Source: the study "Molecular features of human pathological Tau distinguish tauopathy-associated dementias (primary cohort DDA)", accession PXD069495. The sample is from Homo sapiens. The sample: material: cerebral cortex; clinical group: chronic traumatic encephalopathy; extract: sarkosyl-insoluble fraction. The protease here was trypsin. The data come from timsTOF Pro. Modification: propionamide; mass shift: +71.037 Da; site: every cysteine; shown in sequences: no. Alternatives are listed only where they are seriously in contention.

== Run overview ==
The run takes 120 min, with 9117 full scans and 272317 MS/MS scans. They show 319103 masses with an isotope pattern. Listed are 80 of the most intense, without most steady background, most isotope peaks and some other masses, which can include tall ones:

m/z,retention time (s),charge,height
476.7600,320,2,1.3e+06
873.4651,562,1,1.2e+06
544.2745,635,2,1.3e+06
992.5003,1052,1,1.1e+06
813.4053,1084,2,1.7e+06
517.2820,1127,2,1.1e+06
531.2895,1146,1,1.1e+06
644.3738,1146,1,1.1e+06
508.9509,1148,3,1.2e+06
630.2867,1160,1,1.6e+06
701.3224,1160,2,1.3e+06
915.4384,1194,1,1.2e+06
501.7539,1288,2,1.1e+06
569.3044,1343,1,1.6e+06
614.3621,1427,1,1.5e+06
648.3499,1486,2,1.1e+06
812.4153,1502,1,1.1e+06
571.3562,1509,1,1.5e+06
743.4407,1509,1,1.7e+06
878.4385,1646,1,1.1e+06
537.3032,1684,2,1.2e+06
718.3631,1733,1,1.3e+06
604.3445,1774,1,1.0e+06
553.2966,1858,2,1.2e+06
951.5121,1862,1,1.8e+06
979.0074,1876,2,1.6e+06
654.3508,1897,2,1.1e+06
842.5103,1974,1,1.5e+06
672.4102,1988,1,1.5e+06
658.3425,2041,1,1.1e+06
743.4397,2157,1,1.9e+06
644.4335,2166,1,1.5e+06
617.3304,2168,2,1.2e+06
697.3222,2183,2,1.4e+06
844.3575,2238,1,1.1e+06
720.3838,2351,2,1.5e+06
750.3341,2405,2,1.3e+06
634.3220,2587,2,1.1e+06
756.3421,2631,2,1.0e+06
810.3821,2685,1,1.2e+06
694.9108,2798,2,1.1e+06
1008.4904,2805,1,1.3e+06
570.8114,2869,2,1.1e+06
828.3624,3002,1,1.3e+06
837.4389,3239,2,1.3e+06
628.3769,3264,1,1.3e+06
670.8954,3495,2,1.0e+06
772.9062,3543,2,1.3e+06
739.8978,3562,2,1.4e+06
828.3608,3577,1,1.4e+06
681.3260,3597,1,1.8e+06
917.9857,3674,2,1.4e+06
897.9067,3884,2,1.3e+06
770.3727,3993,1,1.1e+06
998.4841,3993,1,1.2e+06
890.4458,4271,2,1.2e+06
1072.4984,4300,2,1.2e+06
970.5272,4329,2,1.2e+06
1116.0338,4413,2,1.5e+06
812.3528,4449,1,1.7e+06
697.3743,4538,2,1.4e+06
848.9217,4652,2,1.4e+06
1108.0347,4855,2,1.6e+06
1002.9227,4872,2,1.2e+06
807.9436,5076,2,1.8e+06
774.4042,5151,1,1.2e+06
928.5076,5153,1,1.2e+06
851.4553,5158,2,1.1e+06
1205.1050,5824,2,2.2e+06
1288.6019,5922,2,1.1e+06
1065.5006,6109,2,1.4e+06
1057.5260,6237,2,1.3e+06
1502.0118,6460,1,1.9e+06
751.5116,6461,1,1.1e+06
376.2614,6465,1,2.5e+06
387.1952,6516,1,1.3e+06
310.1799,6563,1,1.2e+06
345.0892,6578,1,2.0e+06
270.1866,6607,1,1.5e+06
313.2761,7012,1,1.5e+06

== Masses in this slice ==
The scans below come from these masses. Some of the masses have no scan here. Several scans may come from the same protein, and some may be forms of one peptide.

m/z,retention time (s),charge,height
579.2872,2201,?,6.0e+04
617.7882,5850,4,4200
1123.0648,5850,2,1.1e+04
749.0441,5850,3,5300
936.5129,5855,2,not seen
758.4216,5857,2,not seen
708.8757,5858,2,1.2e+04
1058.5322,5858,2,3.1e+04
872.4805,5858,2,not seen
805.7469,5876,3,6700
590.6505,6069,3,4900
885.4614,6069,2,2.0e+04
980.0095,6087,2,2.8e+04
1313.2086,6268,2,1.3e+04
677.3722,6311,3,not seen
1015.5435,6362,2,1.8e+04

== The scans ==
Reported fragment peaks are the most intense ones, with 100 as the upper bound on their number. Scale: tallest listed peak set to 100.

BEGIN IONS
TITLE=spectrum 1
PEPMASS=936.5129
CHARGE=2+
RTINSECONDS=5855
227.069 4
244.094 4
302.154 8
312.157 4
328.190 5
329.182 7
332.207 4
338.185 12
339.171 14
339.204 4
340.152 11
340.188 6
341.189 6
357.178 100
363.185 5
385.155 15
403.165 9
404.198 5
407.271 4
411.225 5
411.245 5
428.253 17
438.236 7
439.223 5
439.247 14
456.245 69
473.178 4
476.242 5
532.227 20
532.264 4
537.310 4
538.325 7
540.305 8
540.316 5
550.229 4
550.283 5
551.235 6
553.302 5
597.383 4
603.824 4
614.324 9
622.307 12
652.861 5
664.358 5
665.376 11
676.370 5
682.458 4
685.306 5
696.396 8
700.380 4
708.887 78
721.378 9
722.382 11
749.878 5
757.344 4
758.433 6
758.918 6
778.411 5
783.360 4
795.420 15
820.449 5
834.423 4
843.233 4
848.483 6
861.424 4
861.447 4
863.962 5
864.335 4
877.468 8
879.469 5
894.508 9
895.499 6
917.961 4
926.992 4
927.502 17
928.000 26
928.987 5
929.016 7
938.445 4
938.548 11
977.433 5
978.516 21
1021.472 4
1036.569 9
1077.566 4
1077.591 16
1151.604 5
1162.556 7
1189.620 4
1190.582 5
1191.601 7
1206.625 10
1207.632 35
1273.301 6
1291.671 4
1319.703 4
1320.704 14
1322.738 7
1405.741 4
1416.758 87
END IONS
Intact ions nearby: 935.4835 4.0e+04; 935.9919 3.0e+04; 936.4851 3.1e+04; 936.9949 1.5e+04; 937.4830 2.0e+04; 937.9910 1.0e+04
Assignment: QDLVPLEVTGVVFHYR
ID confidence: 0.99
Source protein: Neurocan core protein (NCAN, O14594)
Explained peaks:
  227.07 b2-NH3
  244.09 b2
  328.19 DLV internal
  329.18 a3
  338.19 y2
  339.17 b3-H2O
  340.15 b3-NH3
  340.19 PLE internal
  357.18 b3
  428.25 a4
  438.24 b4-H2O
  439.22 b4-NH3
  456.25 b4
  540.31 PLEVT internal
  553.30 b5
  603.82 y10^2
  622.31 y4
  700.38 y12-NH3^2
  708.89 y12^2
  721.38 y5
  758.43 y13^2
  758.92 b14-H2O^2
  778.41 b7-NH3
  795.42 b7
  820.45 y6
  863.96 y15-NH3^2
  877.47 y7
  894.51 b8
  927.50 parent-H2O^2
  928.00 parent-NH3^2
  978.52 y8
  1077.59 y9
  1189.62 y10-NH3
  1206.63 y10
  1319.70 y11
  1416.76 y12

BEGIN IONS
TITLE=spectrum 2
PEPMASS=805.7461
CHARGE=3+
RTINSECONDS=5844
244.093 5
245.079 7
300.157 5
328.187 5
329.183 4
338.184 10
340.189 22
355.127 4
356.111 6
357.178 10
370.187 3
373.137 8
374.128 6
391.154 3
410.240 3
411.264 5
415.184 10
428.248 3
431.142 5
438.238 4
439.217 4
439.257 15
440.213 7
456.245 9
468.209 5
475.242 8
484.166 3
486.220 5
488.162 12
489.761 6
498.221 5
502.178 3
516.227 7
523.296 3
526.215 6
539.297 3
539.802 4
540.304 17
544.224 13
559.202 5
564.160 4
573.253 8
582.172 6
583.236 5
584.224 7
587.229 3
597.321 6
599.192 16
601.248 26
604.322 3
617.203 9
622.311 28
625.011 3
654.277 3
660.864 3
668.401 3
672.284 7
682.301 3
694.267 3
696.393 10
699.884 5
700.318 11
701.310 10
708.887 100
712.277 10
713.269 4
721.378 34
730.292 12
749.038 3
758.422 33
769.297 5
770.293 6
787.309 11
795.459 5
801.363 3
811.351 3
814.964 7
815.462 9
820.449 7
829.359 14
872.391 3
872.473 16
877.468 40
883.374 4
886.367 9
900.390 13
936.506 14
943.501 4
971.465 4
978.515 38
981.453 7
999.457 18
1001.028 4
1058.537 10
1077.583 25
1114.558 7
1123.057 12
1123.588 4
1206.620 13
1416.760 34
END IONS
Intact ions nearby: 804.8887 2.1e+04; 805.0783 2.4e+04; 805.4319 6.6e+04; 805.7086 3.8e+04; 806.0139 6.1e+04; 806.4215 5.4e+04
Relative to scan 1, the neutral mass is about 543.21 Da heavier. The peaks in common include that scan's y6, y7, y8, y9, y10, y12, y12^2 and y13^2. Moved by the same mass: scan 1's b2 to 787.31 (b7 here), b3 to 900.39 (b8 here), b4 to 999.46 (b9 here).
Assignment: GIEDEQDLVPLEVTGVVFHYR
ID confidence: 0.99
Source protein: Neurocan core protein (NCAN, O14594)
Explained peaks:
  244.09 QD internal
  245.08 ED internal
  300.16 b3
  328.19 DLV internal
  338.18 y2
  340.19 PLE internal
  355.13 DEQ-H2O internal
  357.18 QDL internal
  373.14 DEQ internal
  415.18 b4
  439.26 VPLE internal
  456.25 QDLV internal
  475.24 y3
  486.22 EQDL internal
  488.16 DEQD internal
  489.76 y8^2
  502.18 EDEQ internal
  516.23 a5
  526.22 b5-H2O
  539.30 y9^2
  539.80 y9^2 iso1
  540.30 PLEVT internal
  544.22 b5
  597.32 PLEVTG internal
  622.31 y4
  654.28 b6-H2O
  672.28 b6
  699.88 y12-H2O^2
  708.89 y12^2
  721.38 y5
  749.04 y19^3
  758.42 y13^2
  769.30 b7-H2O
  770.29 b7-NH3
  787.31 b7
  814.96 y14^2
  815.46 y14^2 iso1
  820.45 y6
  872.47 y15^2
  877.47 y7
  883.37 b8-NH3
  900.39 b8
  936.51 y16^2
  971.47 a9
  978.52 y8
  981.45 b9-H2O
  999.46 b9
  1001.03 y17^2
  1058.54 y18^2
  1077.58 y9
  1114.56 y19-NH3^2
  1123.06 y19^2
  1206.62 y10
  1416.76 y12

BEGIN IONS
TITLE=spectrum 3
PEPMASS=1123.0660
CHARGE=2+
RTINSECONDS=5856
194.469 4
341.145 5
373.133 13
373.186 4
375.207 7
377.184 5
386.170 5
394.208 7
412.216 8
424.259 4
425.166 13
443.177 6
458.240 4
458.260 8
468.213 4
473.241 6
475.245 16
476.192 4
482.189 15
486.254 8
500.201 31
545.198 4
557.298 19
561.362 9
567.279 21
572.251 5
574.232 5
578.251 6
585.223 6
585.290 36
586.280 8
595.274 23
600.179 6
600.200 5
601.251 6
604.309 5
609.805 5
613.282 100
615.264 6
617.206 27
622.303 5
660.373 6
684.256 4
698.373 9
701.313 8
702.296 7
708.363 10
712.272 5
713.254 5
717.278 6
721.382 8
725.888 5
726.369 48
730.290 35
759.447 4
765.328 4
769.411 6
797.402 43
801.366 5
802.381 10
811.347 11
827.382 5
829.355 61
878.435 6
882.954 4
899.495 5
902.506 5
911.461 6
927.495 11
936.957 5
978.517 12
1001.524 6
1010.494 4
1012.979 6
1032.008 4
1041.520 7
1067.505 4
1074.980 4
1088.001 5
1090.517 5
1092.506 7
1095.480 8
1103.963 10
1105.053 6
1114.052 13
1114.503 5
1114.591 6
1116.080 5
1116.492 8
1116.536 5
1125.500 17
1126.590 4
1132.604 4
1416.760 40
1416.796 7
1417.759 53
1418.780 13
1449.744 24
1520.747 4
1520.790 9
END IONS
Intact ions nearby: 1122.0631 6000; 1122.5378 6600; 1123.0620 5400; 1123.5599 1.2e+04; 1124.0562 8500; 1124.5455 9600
Compared with scan 2, this peptide measures about 170.10 Da lighter. Recurring here: scan 2's y3, y4, y5, y8 and y12. Moved by the same mass: that scan's b7 to 617.21 (b5 here), b8 to 730.29 (b6 here), b9 to 829.36 (b7 here).
Assignment: EDEQDLVPLEVTGVVFHYR
ID confidence: 0.85
Source protein: Neurocan core protein (NCAN, O14594)
Explained peaks:
  373.13 DEQ internal
  475.25 y3
  600.18 b5-NH3
  617.21 b5
  622.30 y4
  702.30 a6
  712.27 b6-H2O
  713.25 b6-NH3
  721.38 y5
  730.29 b6
  801.37 a7
  811.35 b7-H2O
  829.36 b7
  927.50 y16-H2O^2
  978.52 y8
  1114.05 parent-H2O^2
  1416.76 y12
  1417.76 y12 iso1

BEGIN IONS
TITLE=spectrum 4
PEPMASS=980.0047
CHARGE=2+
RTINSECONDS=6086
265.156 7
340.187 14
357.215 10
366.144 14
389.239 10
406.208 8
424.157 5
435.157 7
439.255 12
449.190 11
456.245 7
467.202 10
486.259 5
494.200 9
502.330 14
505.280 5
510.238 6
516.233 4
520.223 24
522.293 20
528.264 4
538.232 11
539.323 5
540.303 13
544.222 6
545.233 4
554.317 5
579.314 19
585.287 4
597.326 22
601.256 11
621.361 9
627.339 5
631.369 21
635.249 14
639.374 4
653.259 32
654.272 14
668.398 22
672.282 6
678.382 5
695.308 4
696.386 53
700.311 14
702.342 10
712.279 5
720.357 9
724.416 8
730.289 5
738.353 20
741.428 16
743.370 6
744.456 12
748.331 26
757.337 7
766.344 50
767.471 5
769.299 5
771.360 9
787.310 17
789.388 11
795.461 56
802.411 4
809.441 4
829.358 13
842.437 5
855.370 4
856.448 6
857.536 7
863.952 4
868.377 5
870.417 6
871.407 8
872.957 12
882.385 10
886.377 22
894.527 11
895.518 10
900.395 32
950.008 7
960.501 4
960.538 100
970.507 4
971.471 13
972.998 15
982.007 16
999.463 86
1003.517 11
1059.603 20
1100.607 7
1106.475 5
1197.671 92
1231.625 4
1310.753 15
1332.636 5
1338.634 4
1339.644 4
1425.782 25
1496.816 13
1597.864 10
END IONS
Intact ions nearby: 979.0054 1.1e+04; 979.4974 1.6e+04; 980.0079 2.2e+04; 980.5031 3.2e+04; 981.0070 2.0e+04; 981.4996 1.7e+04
Relative to scan 2, the neutral mass is about 456.22 Da lighter. Shared peaks include that scan's b5, b6, b7, b8 and b9. Moved by the same mass: that scan's y5 to 265.16 (y2 here), y8 to 522.29 (y5 here), y9 to 621.36 (y6 here), y12 to 960.54 (y9 here).
Assignment: GIEDEQDLVPLEVTGVVF
ID confidence: 0.90
Source protein: Neurocan core protein (NCAN, O14594)
Explained peaks:
  265.16 y2
  340.19 PLE internal
  357.22 VTGV internal
  439.26 VPLE internal
  456.25 QDLV internal
  516.23 a5
  522.29 y5
  540.30 PLEVT internal
  544.22 b5
  597.33 PLEVTG internal
  621.36 y6
  654.27 b6-H2O
  672.28 b6
  769.30 b7-H2O
  787.31 b7
  882.39 b8-H2O
  900.40 b8
  960.54 y9
  971.47 a9
  999.46 b9
  1059.60 y10
  1338.63 b12
  1339.64 b12 iso1

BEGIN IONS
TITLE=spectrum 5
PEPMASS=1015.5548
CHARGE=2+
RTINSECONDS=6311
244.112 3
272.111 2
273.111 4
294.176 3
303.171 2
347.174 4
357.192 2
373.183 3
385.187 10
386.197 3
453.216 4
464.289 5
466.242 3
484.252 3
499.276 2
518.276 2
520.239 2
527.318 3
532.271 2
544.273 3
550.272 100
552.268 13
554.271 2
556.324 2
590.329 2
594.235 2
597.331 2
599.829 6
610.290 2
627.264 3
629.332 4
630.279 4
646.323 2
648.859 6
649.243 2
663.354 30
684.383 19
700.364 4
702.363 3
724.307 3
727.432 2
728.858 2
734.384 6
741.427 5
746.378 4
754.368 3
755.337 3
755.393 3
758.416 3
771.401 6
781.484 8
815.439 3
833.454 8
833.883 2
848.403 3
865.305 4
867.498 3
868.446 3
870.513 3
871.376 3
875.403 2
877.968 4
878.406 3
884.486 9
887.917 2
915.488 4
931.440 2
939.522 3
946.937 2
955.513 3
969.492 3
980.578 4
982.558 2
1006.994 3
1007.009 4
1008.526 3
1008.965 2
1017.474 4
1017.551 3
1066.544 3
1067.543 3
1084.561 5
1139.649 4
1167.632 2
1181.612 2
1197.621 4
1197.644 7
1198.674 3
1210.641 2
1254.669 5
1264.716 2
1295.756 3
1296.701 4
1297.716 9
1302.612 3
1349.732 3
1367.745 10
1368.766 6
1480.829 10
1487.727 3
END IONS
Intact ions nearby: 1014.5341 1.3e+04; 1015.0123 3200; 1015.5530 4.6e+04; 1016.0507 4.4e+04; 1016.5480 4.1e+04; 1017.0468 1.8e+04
Assignment: LGSGSVQAALAELVALPCLF
ID confidence: 0.99
Source protein: Neurocan core protein (NCAN, O14594)
Explained peaks:
  385.19 LPC internal
  453.22 y3
  550.27 y4
  629.33 b7
  663.35 y5
  700.36 b8
  734.38 y6
  754.37 b9-NH3
  771.40 b9
  833.45 y7
  884.49 b10
  955.51 b11
  1066.54 b12-H2O
  1067.54 b12-NH3
  1084.56 b12
  1197.64 b13
  1296.70 b14
  1349.73 b15-H2O
  1367.75 b15
  1480.83 b16

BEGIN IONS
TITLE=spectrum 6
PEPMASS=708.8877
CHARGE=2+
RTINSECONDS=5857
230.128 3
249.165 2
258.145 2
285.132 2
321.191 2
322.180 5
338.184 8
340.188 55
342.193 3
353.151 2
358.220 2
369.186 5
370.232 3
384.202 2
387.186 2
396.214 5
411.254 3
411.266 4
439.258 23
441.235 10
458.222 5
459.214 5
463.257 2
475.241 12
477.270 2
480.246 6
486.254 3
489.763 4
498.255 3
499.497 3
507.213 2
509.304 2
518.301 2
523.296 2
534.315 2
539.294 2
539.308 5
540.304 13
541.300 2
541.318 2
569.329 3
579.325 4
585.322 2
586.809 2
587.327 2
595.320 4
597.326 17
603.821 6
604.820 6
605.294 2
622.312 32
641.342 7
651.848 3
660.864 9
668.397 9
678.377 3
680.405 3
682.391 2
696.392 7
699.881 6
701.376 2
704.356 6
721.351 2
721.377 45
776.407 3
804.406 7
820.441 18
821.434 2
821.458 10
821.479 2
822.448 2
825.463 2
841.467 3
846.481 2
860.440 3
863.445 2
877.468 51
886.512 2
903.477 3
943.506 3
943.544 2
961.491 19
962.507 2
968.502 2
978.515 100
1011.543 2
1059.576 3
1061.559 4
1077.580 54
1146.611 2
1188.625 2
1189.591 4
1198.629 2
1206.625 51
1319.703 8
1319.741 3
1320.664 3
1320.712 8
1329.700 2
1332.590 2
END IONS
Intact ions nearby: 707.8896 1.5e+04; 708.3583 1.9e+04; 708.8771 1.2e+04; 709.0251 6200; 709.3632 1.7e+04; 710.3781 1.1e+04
Relative to scan 1, this peptide measures about 455.25 Da lighter. Recurring here: scan 1's y5, y6, y7, y8, y9, y10, y10^2 and y11. Moved by the same mass: scan 1's b8 to 439.26 (b4 here).
Assignment: PLEVTGVVFHYR
ID confidence: 0.99
Source protein: Neurocan core protein (NCAN, O14594)
Explained peaks:
  258.15 VTG internal
  322.18 b3-H2O
  338.18 y2
  340.19 b3
  384.20 VFH internal
  387.19 EVTG internal
  439.26 b4
  458.22 y3-NH3
  475.24 y3
  489.76 y8^2
  539.29 y9^2
  540.30 b5
  569.33 a6
  579.33 b6-H2O
  597.33 b6
  603.82 y10^2
  605.29 y4-NH3
  622.31 y4
  651.85 y11-NH3^2
  668.40 a7
  678.38 b7-H2O
  696.39 b7
  699.88 parent-H2O^2
  704.36 y5-NH3
  721.38 y5
  820.44 y6
  860.44 y7-NH3
  877.47 y7
  961.49 y8-NH3
  978.52 y8
  1059.58 y9-H2O
  1061.56 b10-H2O
  1077.58 y9
  1188.63 y10-H2O
  1189.59 y10-NH3
  1206.63 y10
  1319.70 y11
  1320.71 y11 iso1

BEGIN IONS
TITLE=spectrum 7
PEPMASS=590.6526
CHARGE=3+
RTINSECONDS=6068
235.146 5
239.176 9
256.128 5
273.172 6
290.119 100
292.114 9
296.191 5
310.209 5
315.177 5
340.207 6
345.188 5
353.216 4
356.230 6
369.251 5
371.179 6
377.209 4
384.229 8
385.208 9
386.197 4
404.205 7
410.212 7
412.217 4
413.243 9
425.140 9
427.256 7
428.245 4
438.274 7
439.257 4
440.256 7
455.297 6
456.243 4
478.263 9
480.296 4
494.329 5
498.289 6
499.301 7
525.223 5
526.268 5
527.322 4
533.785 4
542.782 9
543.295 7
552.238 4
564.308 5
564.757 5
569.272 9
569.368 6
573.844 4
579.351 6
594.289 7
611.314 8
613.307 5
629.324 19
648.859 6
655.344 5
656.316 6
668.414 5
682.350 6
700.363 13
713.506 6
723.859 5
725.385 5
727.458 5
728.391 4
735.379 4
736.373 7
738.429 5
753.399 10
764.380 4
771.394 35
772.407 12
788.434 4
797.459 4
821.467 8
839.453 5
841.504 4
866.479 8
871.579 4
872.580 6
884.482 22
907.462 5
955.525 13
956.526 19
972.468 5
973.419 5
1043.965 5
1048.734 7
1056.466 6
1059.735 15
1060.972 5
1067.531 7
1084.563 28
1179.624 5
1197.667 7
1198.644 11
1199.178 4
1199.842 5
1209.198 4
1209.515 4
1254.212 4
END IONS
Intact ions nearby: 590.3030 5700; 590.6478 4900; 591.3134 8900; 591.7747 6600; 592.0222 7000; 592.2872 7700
Relative to scan 5, the neutral mass is about 260.16 Da lighter. The peaks in common include that scan's b7, b8, b9, b10, b11, b12 and b13. Shifted by that mass: that scan's y4 to 290.12 (y2 here).
Assignment: LGSGSVQAALAELVALPC
ID confidence: 0.90
Source protein: Neurocan core protein (NCAN, O14594)
Explained peaks:
  290.12 y2
  385.21 ALAE internal
  413.24 AELV internal
  427.26 LAEL internal
  611.31 b7-H2O
  629.32 b7
  682.35 b8-H2O
  700.36 b8
  753.40 b9-H2O
  771.39 b9
  866.48 b10-H2O
  884.48 b10
  955.53 b11
  1067.53 b12-NH3
  1084.56 b12
  1179.62 b13-H2O
  1197.67 b13

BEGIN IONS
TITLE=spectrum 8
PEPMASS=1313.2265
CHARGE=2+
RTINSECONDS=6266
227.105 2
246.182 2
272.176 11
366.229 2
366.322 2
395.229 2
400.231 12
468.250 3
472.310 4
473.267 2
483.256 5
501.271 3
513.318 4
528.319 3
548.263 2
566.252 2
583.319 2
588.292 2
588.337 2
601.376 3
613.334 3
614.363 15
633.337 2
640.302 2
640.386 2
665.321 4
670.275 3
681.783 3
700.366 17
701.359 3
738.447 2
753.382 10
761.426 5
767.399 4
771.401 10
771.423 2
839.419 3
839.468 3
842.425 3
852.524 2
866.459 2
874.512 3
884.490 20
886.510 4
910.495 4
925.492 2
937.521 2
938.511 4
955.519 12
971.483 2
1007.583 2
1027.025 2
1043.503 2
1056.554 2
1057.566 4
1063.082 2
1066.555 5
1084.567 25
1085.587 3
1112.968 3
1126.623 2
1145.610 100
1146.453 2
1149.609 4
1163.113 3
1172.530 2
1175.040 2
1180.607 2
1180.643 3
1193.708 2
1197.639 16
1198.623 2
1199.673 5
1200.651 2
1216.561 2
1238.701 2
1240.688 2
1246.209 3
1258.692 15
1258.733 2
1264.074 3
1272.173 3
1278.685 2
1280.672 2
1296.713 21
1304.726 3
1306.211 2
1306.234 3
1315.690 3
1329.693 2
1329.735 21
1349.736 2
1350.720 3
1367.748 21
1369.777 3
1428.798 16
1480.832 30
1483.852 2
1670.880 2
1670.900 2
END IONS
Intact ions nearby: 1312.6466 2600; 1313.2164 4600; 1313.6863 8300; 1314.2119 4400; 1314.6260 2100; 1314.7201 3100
Compared with scan 5, this peptide measures about 595.34 Da heavier. The peaks in common include that scan's b9, b10, b11, b12, b13, b14, b15 and b16. Shifted by that mass: that scan's y4 to 1145.61 (y9 here), y5 to 1258.69 (y10 here), y6 to 1329.74 (y11 here), y7 to 1428.80 (y12 here).
Assignment: LGSGSVQAALAELVALPCLFTLQPR
ID confidence: 0.99
Source protein: Neurocan core protein (NCAN, O14594)
Explained peaks:
  272.18 y2
  400.23 y3
  473.27 a6
  483.26 b6-H2O
  501.27 b6
  513.32 y4
  614.36 y5
  700.37 b8
  753.38 b9-H2O
  761.43 y6
  771.40 b9
  866.46 b10-H2O
  874.51 y7
  884.49 b10
  937.52 b11-H2O
  938.51 b11-NH3
  955.52 b11
  1063.08 y19^2
  1066.56 b12-H2O
  1084.57 b12
  1145.61 y9
  1180.61 b13-NH3
  1197.64 b13
  1240.69 y10-H2O
  1258.69 y10
  1278.69 b14-H2O
  1296.71 b14
  1304.73 parent-NH3^2
  1329.74 y11
  1349.74 b15-H2O
  1350.72 b15-NH3
  1367.75 b15
  1428.80 y12
  1480.83 b16
  1670.90 y14

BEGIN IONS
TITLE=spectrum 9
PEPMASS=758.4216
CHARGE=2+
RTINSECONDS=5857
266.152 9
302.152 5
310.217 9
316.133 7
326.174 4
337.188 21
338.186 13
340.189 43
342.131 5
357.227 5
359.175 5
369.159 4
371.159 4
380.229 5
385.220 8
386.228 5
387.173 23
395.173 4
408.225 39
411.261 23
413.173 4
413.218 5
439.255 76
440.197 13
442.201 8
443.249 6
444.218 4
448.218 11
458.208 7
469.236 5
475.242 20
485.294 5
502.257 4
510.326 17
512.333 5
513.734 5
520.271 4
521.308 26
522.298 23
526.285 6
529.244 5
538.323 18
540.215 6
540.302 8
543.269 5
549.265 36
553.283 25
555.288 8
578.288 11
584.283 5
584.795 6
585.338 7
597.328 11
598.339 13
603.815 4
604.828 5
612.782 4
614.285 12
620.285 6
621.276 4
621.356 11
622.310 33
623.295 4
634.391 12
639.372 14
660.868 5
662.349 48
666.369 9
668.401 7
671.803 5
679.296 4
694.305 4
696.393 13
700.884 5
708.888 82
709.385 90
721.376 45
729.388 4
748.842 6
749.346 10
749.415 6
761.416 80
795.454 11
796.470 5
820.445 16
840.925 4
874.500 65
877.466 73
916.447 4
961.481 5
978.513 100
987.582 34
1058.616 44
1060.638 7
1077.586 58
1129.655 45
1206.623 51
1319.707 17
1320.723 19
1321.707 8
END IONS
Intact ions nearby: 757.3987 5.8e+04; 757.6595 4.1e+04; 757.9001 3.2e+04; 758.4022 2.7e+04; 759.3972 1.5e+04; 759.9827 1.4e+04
Compared with scan 6, the neutral mass is about 99.07 Da heavier. Shared peaks include that scan's y5, y6, y7, y8, y9, y10, y10^2 and y11. Moved by the same mass: that scan's b3 to 439.26 (b4 here), b4 to 538.32 (b5 here), b5 to 639.37 (b6 here), b6 to 696.39 (b7 here), b7 to 795.45 (b8 here).
Assignment: VPLEVTGVVFHYR
ID confidence: 0.99
Source protein: Neurocan core protein (NCAN, O14594)
Explained peaks:
  310.22 b3
  338.19 y2
  340.19 PLE internal
  411.26 a4
  439.26 b4
  443.25 LEVT internal
  458.21 y3-NH3
  475.24 y3
  510.33 a5
  538.32 b5
  540.30 PLEVT internal
  597.33 PLEVTG internal
  603.82 y10^2
  621.36 b6-H2O
  622.31 y4
  639.37 b6
  662.35 b12-H2O^2
  668.40 a7
  696.39 b7
  708.89 y12^2
  709.39 y12^2 iso1
  721.38 y5
  749.42 parent-H2O^2
  795.45 b8
  820.45 y6
  877.47 y7
  961.48 y8-NH3
  978.51 y8
  1077.59 y9
  1206.62 y10
  1319.71 y11

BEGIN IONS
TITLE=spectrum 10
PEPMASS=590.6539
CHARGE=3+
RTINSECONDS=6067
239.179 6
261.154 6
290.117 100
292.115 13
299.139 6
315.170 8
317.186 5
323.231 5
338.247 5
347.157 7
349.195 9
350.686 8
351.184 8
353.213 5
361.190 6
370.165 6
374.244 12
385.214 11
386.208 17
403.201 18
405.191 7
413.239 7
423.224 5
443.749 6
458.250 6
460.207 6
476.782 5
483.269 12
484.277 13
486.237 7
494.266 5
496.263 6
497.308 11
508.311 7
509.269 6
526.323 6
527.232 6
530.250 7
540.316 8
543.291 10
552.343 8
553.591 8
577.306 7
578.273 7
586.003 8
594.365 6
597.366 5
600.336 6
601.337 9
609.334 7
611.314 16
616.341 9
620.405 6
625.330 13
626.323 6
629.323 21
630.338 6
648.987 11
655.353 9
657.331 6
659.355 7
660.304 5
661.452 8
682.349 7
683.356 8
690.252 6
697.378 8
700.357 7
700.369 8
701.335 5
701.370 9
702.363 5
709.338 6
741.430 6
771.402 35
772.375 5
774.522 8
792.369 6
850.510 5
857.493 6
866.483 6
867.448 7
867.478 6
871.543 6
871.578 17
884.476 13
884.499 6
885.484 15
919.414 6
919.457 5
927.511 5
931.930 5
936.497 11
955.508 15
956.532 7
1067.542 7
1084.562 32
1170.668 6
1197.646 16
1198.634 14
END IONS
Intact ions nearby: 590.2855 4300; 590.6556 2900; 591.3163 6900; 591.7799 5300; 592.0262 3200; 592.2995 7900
The same precursor as scan 7 and at about the same time. The peaks in common include that scan's b7, b8, b9, b10, b11, b12, b13 and y2.
Assignment: LGSGSVQAALAELVALPC
ID confidence: 0.99
Source protein: Neurocan core protein (NCAN, O14594)
Explained peaks:
  290.12 y2
  315.17 b4
  403.20 y3
  413.24 AELV internal
  611.31 b7-H2O
  629.32 b7
  682.35 b8-H2O
  700.36 b8
  771.40 b9
  866.48 b10-H2O
  867.45 b10-NH3
  884.48 b10
  955.51 b11
  1067.54 b12-NH3
  1084.56 b12
  1197.65 b13

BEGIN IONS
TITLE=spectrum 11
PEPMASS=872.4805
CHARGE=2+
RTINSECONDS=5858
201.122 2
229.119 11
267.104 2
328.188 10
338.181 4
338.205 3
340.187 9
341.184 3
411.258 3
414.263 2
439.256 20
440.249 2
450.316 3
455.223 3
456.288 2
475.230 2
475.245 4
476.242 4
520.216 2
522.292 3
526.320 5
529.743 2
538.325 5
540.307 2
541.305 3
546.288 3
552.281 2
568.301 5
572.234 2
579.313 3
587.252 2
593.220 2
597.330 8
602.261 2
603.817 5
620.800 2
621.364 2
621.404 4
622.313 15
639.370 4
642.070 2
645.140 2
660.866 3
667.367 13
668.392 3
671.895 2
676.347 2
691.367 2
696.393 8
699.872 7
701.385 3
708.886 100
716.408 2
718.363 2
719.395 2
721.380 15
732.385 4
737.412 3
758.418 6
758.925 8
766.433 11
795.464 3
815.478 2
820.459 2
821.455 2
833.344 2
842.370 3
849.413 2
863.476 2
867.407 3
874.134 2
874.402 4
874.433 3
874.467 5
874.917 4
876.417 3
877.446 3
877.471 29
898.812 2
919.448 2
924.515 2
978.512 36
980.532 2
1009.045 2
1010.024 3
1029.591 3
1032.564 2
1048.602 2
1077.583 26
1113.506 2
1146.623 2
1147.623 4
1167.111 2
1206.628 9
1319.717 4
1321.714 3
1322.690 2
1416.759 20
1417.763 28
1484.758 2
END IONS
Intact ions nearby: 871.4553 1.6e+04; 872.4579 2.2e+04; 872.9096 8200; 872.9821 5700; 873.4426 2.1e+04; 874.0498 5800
Against scan 1, this peptide measures about 128.06 Da lighter. The peaks in common include that scan's y8, y9, y10, y10^2, y11, y12, y12^2 and y13^2. Shifted by that mass: that scan's b3 to 229.12 (b2 here), b4 to 328.19 (b3 here), b7 to 667.37 (b6 here), b8 to 766.43 (b7 here).
Assignment: DLVPLEVTGVVFHYR
ID confidence: 0.99
Source protein: Neurocan core protein (NCAN, O14594)
Explained peaks:
  201.12 a2
  229.12 b2
  328.19 b3
  338.18 y2
  340.19 PLE internal
  439.26 VPLE internal
  475.25 y3
  538.33 b5
  540.31 PLEVT internal
  603.82 y10^2
  622.31 y4
  639.37 a6
  667.37 b6
  699.87 y12-H2O^2
  708.89 y12^2
  721.38 y5
  758.42 y13^2
  758.93 y13^2 iso1
  766.43 b7
  820.46 y6
  863.48 parent-H2O^2
  877.47 y7
  924.52 b9
  978.51 y8
  1077.58 y9
  1206.63 y10
  1319.72 y11
  1416.76 y12
  1417.76 y12 iso1

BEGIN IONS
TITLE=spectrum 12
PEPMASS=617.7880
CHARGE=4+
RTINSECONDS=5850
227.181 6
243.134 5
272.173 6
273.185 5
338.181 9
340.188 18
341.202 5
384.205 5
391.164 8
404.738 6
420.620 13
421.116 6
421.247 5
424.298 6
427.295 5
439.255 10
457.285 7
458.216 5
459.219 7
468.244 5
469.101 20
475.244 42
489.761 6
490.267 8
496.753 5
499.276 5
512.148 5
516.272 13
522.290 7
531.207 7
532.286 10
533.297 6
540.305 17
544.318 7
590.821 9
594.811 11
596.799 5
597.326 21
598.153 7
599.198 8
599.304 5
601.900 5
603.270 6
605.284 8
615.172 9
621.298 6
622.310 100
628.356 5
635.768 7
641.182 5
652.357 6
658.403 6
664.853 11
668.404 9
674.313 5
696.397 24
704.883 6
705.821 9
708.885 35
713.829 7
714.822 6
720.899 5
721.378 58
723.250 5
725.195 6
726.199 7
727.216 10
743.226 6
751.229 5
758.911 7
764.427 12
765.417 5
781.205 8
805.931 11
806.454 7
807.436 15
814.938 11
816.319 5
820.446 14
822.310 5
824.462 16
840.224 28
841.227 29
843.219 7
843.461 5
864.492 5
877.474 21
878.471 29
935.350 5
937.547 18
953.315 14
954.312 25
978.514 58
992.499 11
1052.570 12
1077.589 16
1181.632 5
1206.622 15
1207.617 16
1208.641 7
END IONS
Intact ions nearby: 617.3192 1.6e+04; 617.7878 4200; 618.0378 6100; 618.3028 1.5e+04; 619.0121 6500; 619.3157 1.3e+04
Compared with scan 2, the neutral mass is about 52.91 Da heavier. The peaks in common include that scan's y5, y6, y7, y8, y8^2, y9, y10 and y12^2. Moved by the same mass: scan 2's b6 to 725.20, b7 to 840.22, b8 to 953.32.
Assignment: GIEDEQDLVPLEVTGVVFHYR with an iron(III) ion in place of three protons (+52.911 Da); the site is not settled
ID confidence: 0.90
Source protein: Neurocan core protein (NCAN, O14594)
Explained peaks:
  338.18 y2
  340.19 PLE internal
  384.21 VFH internal
  439.26 VPLE internal
  458.22 y3-NH3
  475.24 y3
  489.76 y8^2
  540.31 PLEVT internal
  594.81 y10-H2O^2
  597.33 PLEVTG internal
  605.28 y4-NH3
  622.31 y4
  708.89 y12^2
  721.38 y5
  725.20 b6
  806.45 y14-NH3^2
  820.45 y6
  840.22 b7
  841.23 b7 iso1
  877.47 y7
  953.32 b8
  978.51 y8
  1077.59 y9
  1206.62 y10
  1207.62 y10 iso1

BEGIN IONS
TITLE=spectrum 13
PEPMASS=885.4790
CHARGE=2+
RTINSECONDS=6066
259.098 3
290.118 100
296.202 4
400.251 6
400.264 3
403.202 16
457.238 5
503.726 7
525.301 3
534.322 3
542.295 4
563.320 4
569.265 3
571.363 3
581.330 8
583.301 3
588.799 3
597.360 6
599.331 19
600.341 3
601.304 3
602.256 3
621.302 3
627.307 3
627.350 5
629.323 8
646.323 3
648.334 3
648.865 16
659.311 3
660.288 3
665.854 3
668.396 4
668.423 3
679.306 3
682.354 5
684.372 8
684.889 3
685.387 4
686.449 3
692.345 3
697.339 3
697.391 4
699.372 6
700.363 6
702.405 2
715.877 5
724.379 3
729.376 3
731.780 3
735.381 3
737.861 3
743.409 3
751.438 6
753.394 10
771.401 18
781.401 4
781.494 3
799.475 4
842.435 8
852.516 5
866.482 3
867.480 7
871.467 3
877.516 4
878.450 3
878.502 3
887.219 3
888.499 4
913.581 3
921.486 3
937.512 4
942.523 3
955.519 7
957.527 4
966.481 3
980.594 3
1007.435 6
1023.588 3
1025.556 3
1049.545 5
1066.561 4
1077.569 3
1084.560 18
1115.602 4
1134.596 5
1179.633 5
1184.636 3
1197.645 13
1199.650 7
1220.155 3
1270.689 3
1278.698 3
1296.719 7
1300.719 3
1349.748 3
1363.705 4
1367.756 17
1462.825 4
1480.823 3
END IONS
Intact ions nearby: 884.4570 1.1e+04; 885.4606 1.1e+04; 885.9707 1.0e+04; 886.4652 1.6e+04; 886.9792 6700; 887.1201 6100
Same neutral mass as scan 10, at another charge and at about the same time. Recurring here: scan 10's b7, b8, b9, b11, b12, b13, y2 and y3.
Assignment: LGSGSVQAALAELVALPC
ID confidence: 0.99
Source protein: Neurocan core protein (NCAN, O14594)
Explained peaks:
  290.12 y2
  403.20 y3
  629.32 b7
  682.35 b8-H2O
  700.36 b8
  743.41 a9
  753.39 b9-H2O
  771.40 b9
  866.48 b10-H2O
  937.51 b11-H2O
  955.52 b11
  1066.56 b12-H2O
  1084.56 b12
  1179.63 b13-H2O
  1197.65 b13
  1278.70 b14-H2O
  1296.72 b14
  1349.75 b15-H2O
  1367.76 b15
  1462.83 b16-H2O
  1480.82 b16

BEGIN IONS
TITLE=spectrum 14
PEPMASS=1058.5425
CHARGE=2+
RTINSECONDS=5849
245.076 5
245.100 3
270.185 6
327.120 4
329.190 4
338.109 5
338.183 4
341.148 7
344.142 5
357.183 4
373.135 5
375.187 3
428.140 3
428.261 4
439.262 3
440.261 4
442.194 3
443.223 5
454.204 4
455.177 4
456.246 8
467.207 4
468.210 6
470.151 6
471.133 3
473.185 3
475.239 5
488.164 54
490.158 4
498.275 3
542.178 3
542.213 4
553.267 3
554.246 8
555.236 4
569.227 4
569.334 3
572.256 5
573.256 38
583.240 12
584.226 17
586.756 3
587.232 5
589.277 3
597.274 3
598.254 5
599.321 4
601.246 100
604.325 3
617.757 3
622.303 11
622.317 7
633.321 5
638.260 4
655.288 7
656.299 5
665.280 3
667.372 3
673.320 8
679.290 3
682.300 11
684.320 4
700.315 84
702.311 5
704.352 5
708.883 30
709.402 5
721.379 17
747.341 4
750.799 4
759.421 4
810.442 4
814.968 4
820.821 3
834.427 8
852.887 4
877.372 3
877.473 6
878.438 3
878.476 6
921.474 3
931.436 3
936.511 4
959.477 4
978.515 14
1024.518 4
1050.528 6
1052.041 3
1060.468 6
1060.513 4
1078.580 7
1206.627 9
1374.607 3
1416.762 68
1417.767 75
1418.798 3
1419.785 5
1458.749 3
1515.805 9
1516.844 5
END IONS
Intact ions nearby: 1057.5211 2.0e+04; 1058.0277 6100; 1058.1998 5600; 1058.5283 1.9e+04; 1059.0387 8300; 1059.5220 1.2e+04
Against scan 3, the neutral mass is about 129.05 Da lighter. The peaks in common include scan 3's y3, y4, y5, y8 and y12. Shifted by that mass: scan 3's b5 to 488.16 (b4 here), b6 to 601.25 (b5 here), b7 to 700.32 (b6 here).
Assignment: DEQDLVPLEVTGVVFHYR
ID confidence: 0.99
Source protein: Neurocan core protein (NCAN, O14594)
Explained peaks:
  245.08 b2
  338.18 y2
  373.14 b3
  456.25 QDLV internal
  470.15 b4-H2O
  471.13 b4-NH3
  475.24 y3
  488.16 b4
  573.26 a5
  583.24 b5-H2O
  584.23 b5-NH3
  601.25 b5
  622.30 y4
  682.30 b6-H2O
  700.32 b6
  704.35 y5-NH3
  708.88 y12^2
  721.38 y5
  814.97 y14^2
  877.47 y7
  878.48 y7 iso1
  936.51 y16^2
  978.52 y8
  1206.63 y10
  1416.76 y12
  1417.77 y12 iso1

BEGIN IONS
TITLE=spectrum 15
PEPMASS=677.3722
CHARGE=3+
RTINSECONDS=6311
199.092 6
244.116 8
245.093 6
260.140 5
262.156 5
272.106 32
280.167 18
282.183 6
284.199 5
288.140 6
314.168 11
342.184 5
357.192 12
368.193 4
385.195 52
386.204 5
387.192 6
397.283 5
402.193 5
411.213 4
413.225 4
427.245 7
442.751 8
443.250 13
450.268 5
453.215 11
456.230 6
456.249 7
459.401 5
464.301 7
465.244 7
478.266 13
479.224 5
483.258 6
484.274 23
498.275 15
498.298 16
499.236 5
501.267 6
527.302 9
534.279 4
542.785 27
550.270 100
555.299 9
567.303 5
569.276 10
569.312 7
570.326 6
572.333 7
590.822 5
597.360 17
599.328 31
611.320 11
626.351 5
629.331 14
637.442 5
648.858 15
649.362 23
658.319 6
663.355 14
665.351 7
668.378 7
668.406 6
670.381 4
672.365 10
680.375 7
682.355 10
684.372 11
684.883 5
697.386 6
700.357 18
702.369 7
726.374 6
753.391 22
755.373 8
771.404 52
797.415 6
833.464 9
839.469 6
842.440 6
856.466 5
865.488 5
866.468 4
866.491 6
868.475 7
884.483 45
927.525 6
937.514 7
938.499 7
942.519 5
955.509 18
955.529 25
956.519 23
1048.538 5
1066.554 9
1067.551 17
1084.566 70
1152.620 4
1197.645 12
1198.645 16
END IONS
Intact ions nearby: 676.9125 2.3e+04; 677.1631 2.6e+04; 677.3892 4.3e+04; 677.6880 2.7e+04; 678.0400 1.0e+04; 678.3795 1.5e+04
Same neutral mass as scan 5, at another charge and at about the same time. Shared peaks include that scan's b10, b11, b12, b13, y3, y4, y5 and y7.
Assignment: LGSGSVQAALAELVALPCLF
ID confidence: 0.99
Source protein: Neurocan core protein (NCAN, O14594)
Explained peaks:
  282.18 ALP internal
  284.20 LVA internal
  314.17 LAE internal
  386.20 SVQA internal
  397.28 LVAL internal
  402.19 b5
  453.22 y3
  456.23 ALPC internal
  483.26 b6-H2O
  498.28 LPCL internal
  501.27 b6
  550.27 y4
  611.32 b7-H2O
  629.33 b7
  663.36 y5
  672.37 a8
  682.36 b8-H2O
  700.36 b8
  753.39 b9-H2O
  771.40 b9
  833.46 y7
  866.47 b10-H2O
  884.48 b10
  927.53 a11
  937.51 b11-H2O
  938.50 b11-NH3
  955.53 b11
  1066.55 b12-H2O
  1067.55 b12-NH3
  1084.57 b12
  1197.65 b13
  1198.65 b13 iso1

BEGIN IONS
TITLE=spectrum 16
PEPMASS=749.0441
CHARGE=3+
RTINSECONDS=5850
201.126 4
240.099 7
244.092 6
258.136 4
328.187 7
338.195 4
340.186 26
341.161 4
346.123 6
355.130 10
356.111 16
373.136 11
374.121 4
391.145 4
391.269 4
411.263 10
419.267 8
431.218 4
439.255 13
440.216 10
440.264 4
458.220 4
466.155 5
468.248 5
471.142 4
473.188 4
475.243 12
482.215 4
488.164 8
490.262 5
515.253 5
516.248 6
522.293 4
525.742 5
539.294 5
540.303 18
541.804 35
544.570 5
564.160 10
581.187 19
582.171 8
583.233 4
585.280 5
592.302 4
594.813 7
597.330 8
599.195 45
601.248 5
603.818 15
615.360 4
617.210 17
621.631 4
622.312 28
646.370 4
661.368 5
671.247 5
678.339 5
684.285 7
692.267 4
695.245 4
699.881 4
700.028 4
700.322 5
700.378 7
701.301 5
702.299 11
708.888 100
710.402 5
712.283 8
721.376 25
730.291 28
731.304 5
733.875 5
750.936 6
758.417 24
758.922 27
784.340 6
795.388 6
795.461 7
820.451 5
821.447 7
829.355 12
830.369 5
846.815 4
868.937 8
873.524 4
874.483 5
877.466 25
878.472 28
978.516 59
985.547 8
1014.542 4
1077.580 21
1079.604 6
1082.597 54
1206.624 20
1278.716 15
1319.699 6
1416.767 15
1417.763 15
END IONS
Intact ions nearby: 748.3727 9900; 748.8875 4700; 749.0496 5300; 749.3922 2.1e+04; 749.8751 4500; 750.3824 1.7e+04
Same neutral mass as scan 3, at another charge and at about the same time. The peaks in common include that scan's b5, b6, b7, y3, y4, y5, y8 and y12.
Assignment: EDEQDLVPLEVTGVVFHYR
ID confidence: 0.99
Source protein: Neurocan core protein (NCAN, O14594)
Explained peaks:
  244.09 QD internal
  328.19 DLV internal
  340.19 PLE internal
  346.12 a3
  356.11 b3-H2O
  373.14 DEQ internal
  374.12 b3
  439.26 VPLE internal
  458.22 y3-NH3
  475.24 y3
  488.16 DEQD internal
  539.29 y9^2
  540.30 PLEVT internal
  594.81 y10-H2O^2
  599.20 b5-H2O
  603.82 y10^2
  617.21 b5
  622.31 y4
  699.88 y12-H2O^2
  700.38 y12-NH3^2
  702.30 a6
  708.89 y12^2
  712.28 b6-H2O
  721.38 y5
  730.29 b6
  758.42 y13^2
  758.92 y13^2 iso1
  820.45 y6
  829.36 b7
  877.47 y7
  878.47 y7 iso1
  978.52 y8
  1077.58 y9
  1206.62 y10
  1319.70 y11
  1416.77 y12
  1417.76 y12 iso1

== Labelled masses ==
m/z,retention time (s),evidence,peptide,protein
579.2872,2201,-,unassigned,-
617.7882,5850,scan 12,GIEDEQDLVPLEVTGVVFHYR + an iron(III) ion in place of three protons (+52.911 Da) (site open),NCAN
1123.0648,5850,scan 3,EDEQDLVPLEVTGVVFHYR,NCAN
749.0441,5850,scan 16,EDEQDLVPLEVTGVVFHYR,NCAN
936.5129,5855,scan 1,QDLVPLEVTGVVFHYR,NCAN
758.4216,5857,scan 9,VPLEVTGVVFHYR,NCAN
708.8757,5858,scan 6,PLEVTGVVFHYR,NCAN
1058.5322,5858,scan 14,DEQDLVPLEVTGVVFHYR,NCAN
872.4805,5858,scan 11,DLVPLEVTGVVFHYR,NCAN
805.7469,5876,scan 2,GIEDEQDLVPLEVTGVVFHYR,NCAN
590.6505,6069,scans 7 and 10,LGSGSVQAALAELVALPC,NCAN
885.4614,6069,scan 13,LGSGSVQAALAELVALPC,NCAN
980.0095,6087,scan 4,GIEDEQDLVPLEVTGVVF,NCAN
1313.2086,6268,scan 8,LGSGSVQAALAELVALPCLFTLQPR,NCAN
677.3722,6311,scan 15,LGSGSVQAALAELVALPCLF,NCAN
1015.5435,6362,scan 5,LGSGSVQAALAELVALPCLF,NCAN

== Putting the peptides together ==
- Scans 1, 2, 3, 4, 5, 6, 7, 8, 9, 10, 11, 12, 13, 14, 15 and 16: 11 peptides of Neurocan core protein (NCAN, O14594). These scans cover residues 42-66 and 145-165 of its 1321 residues.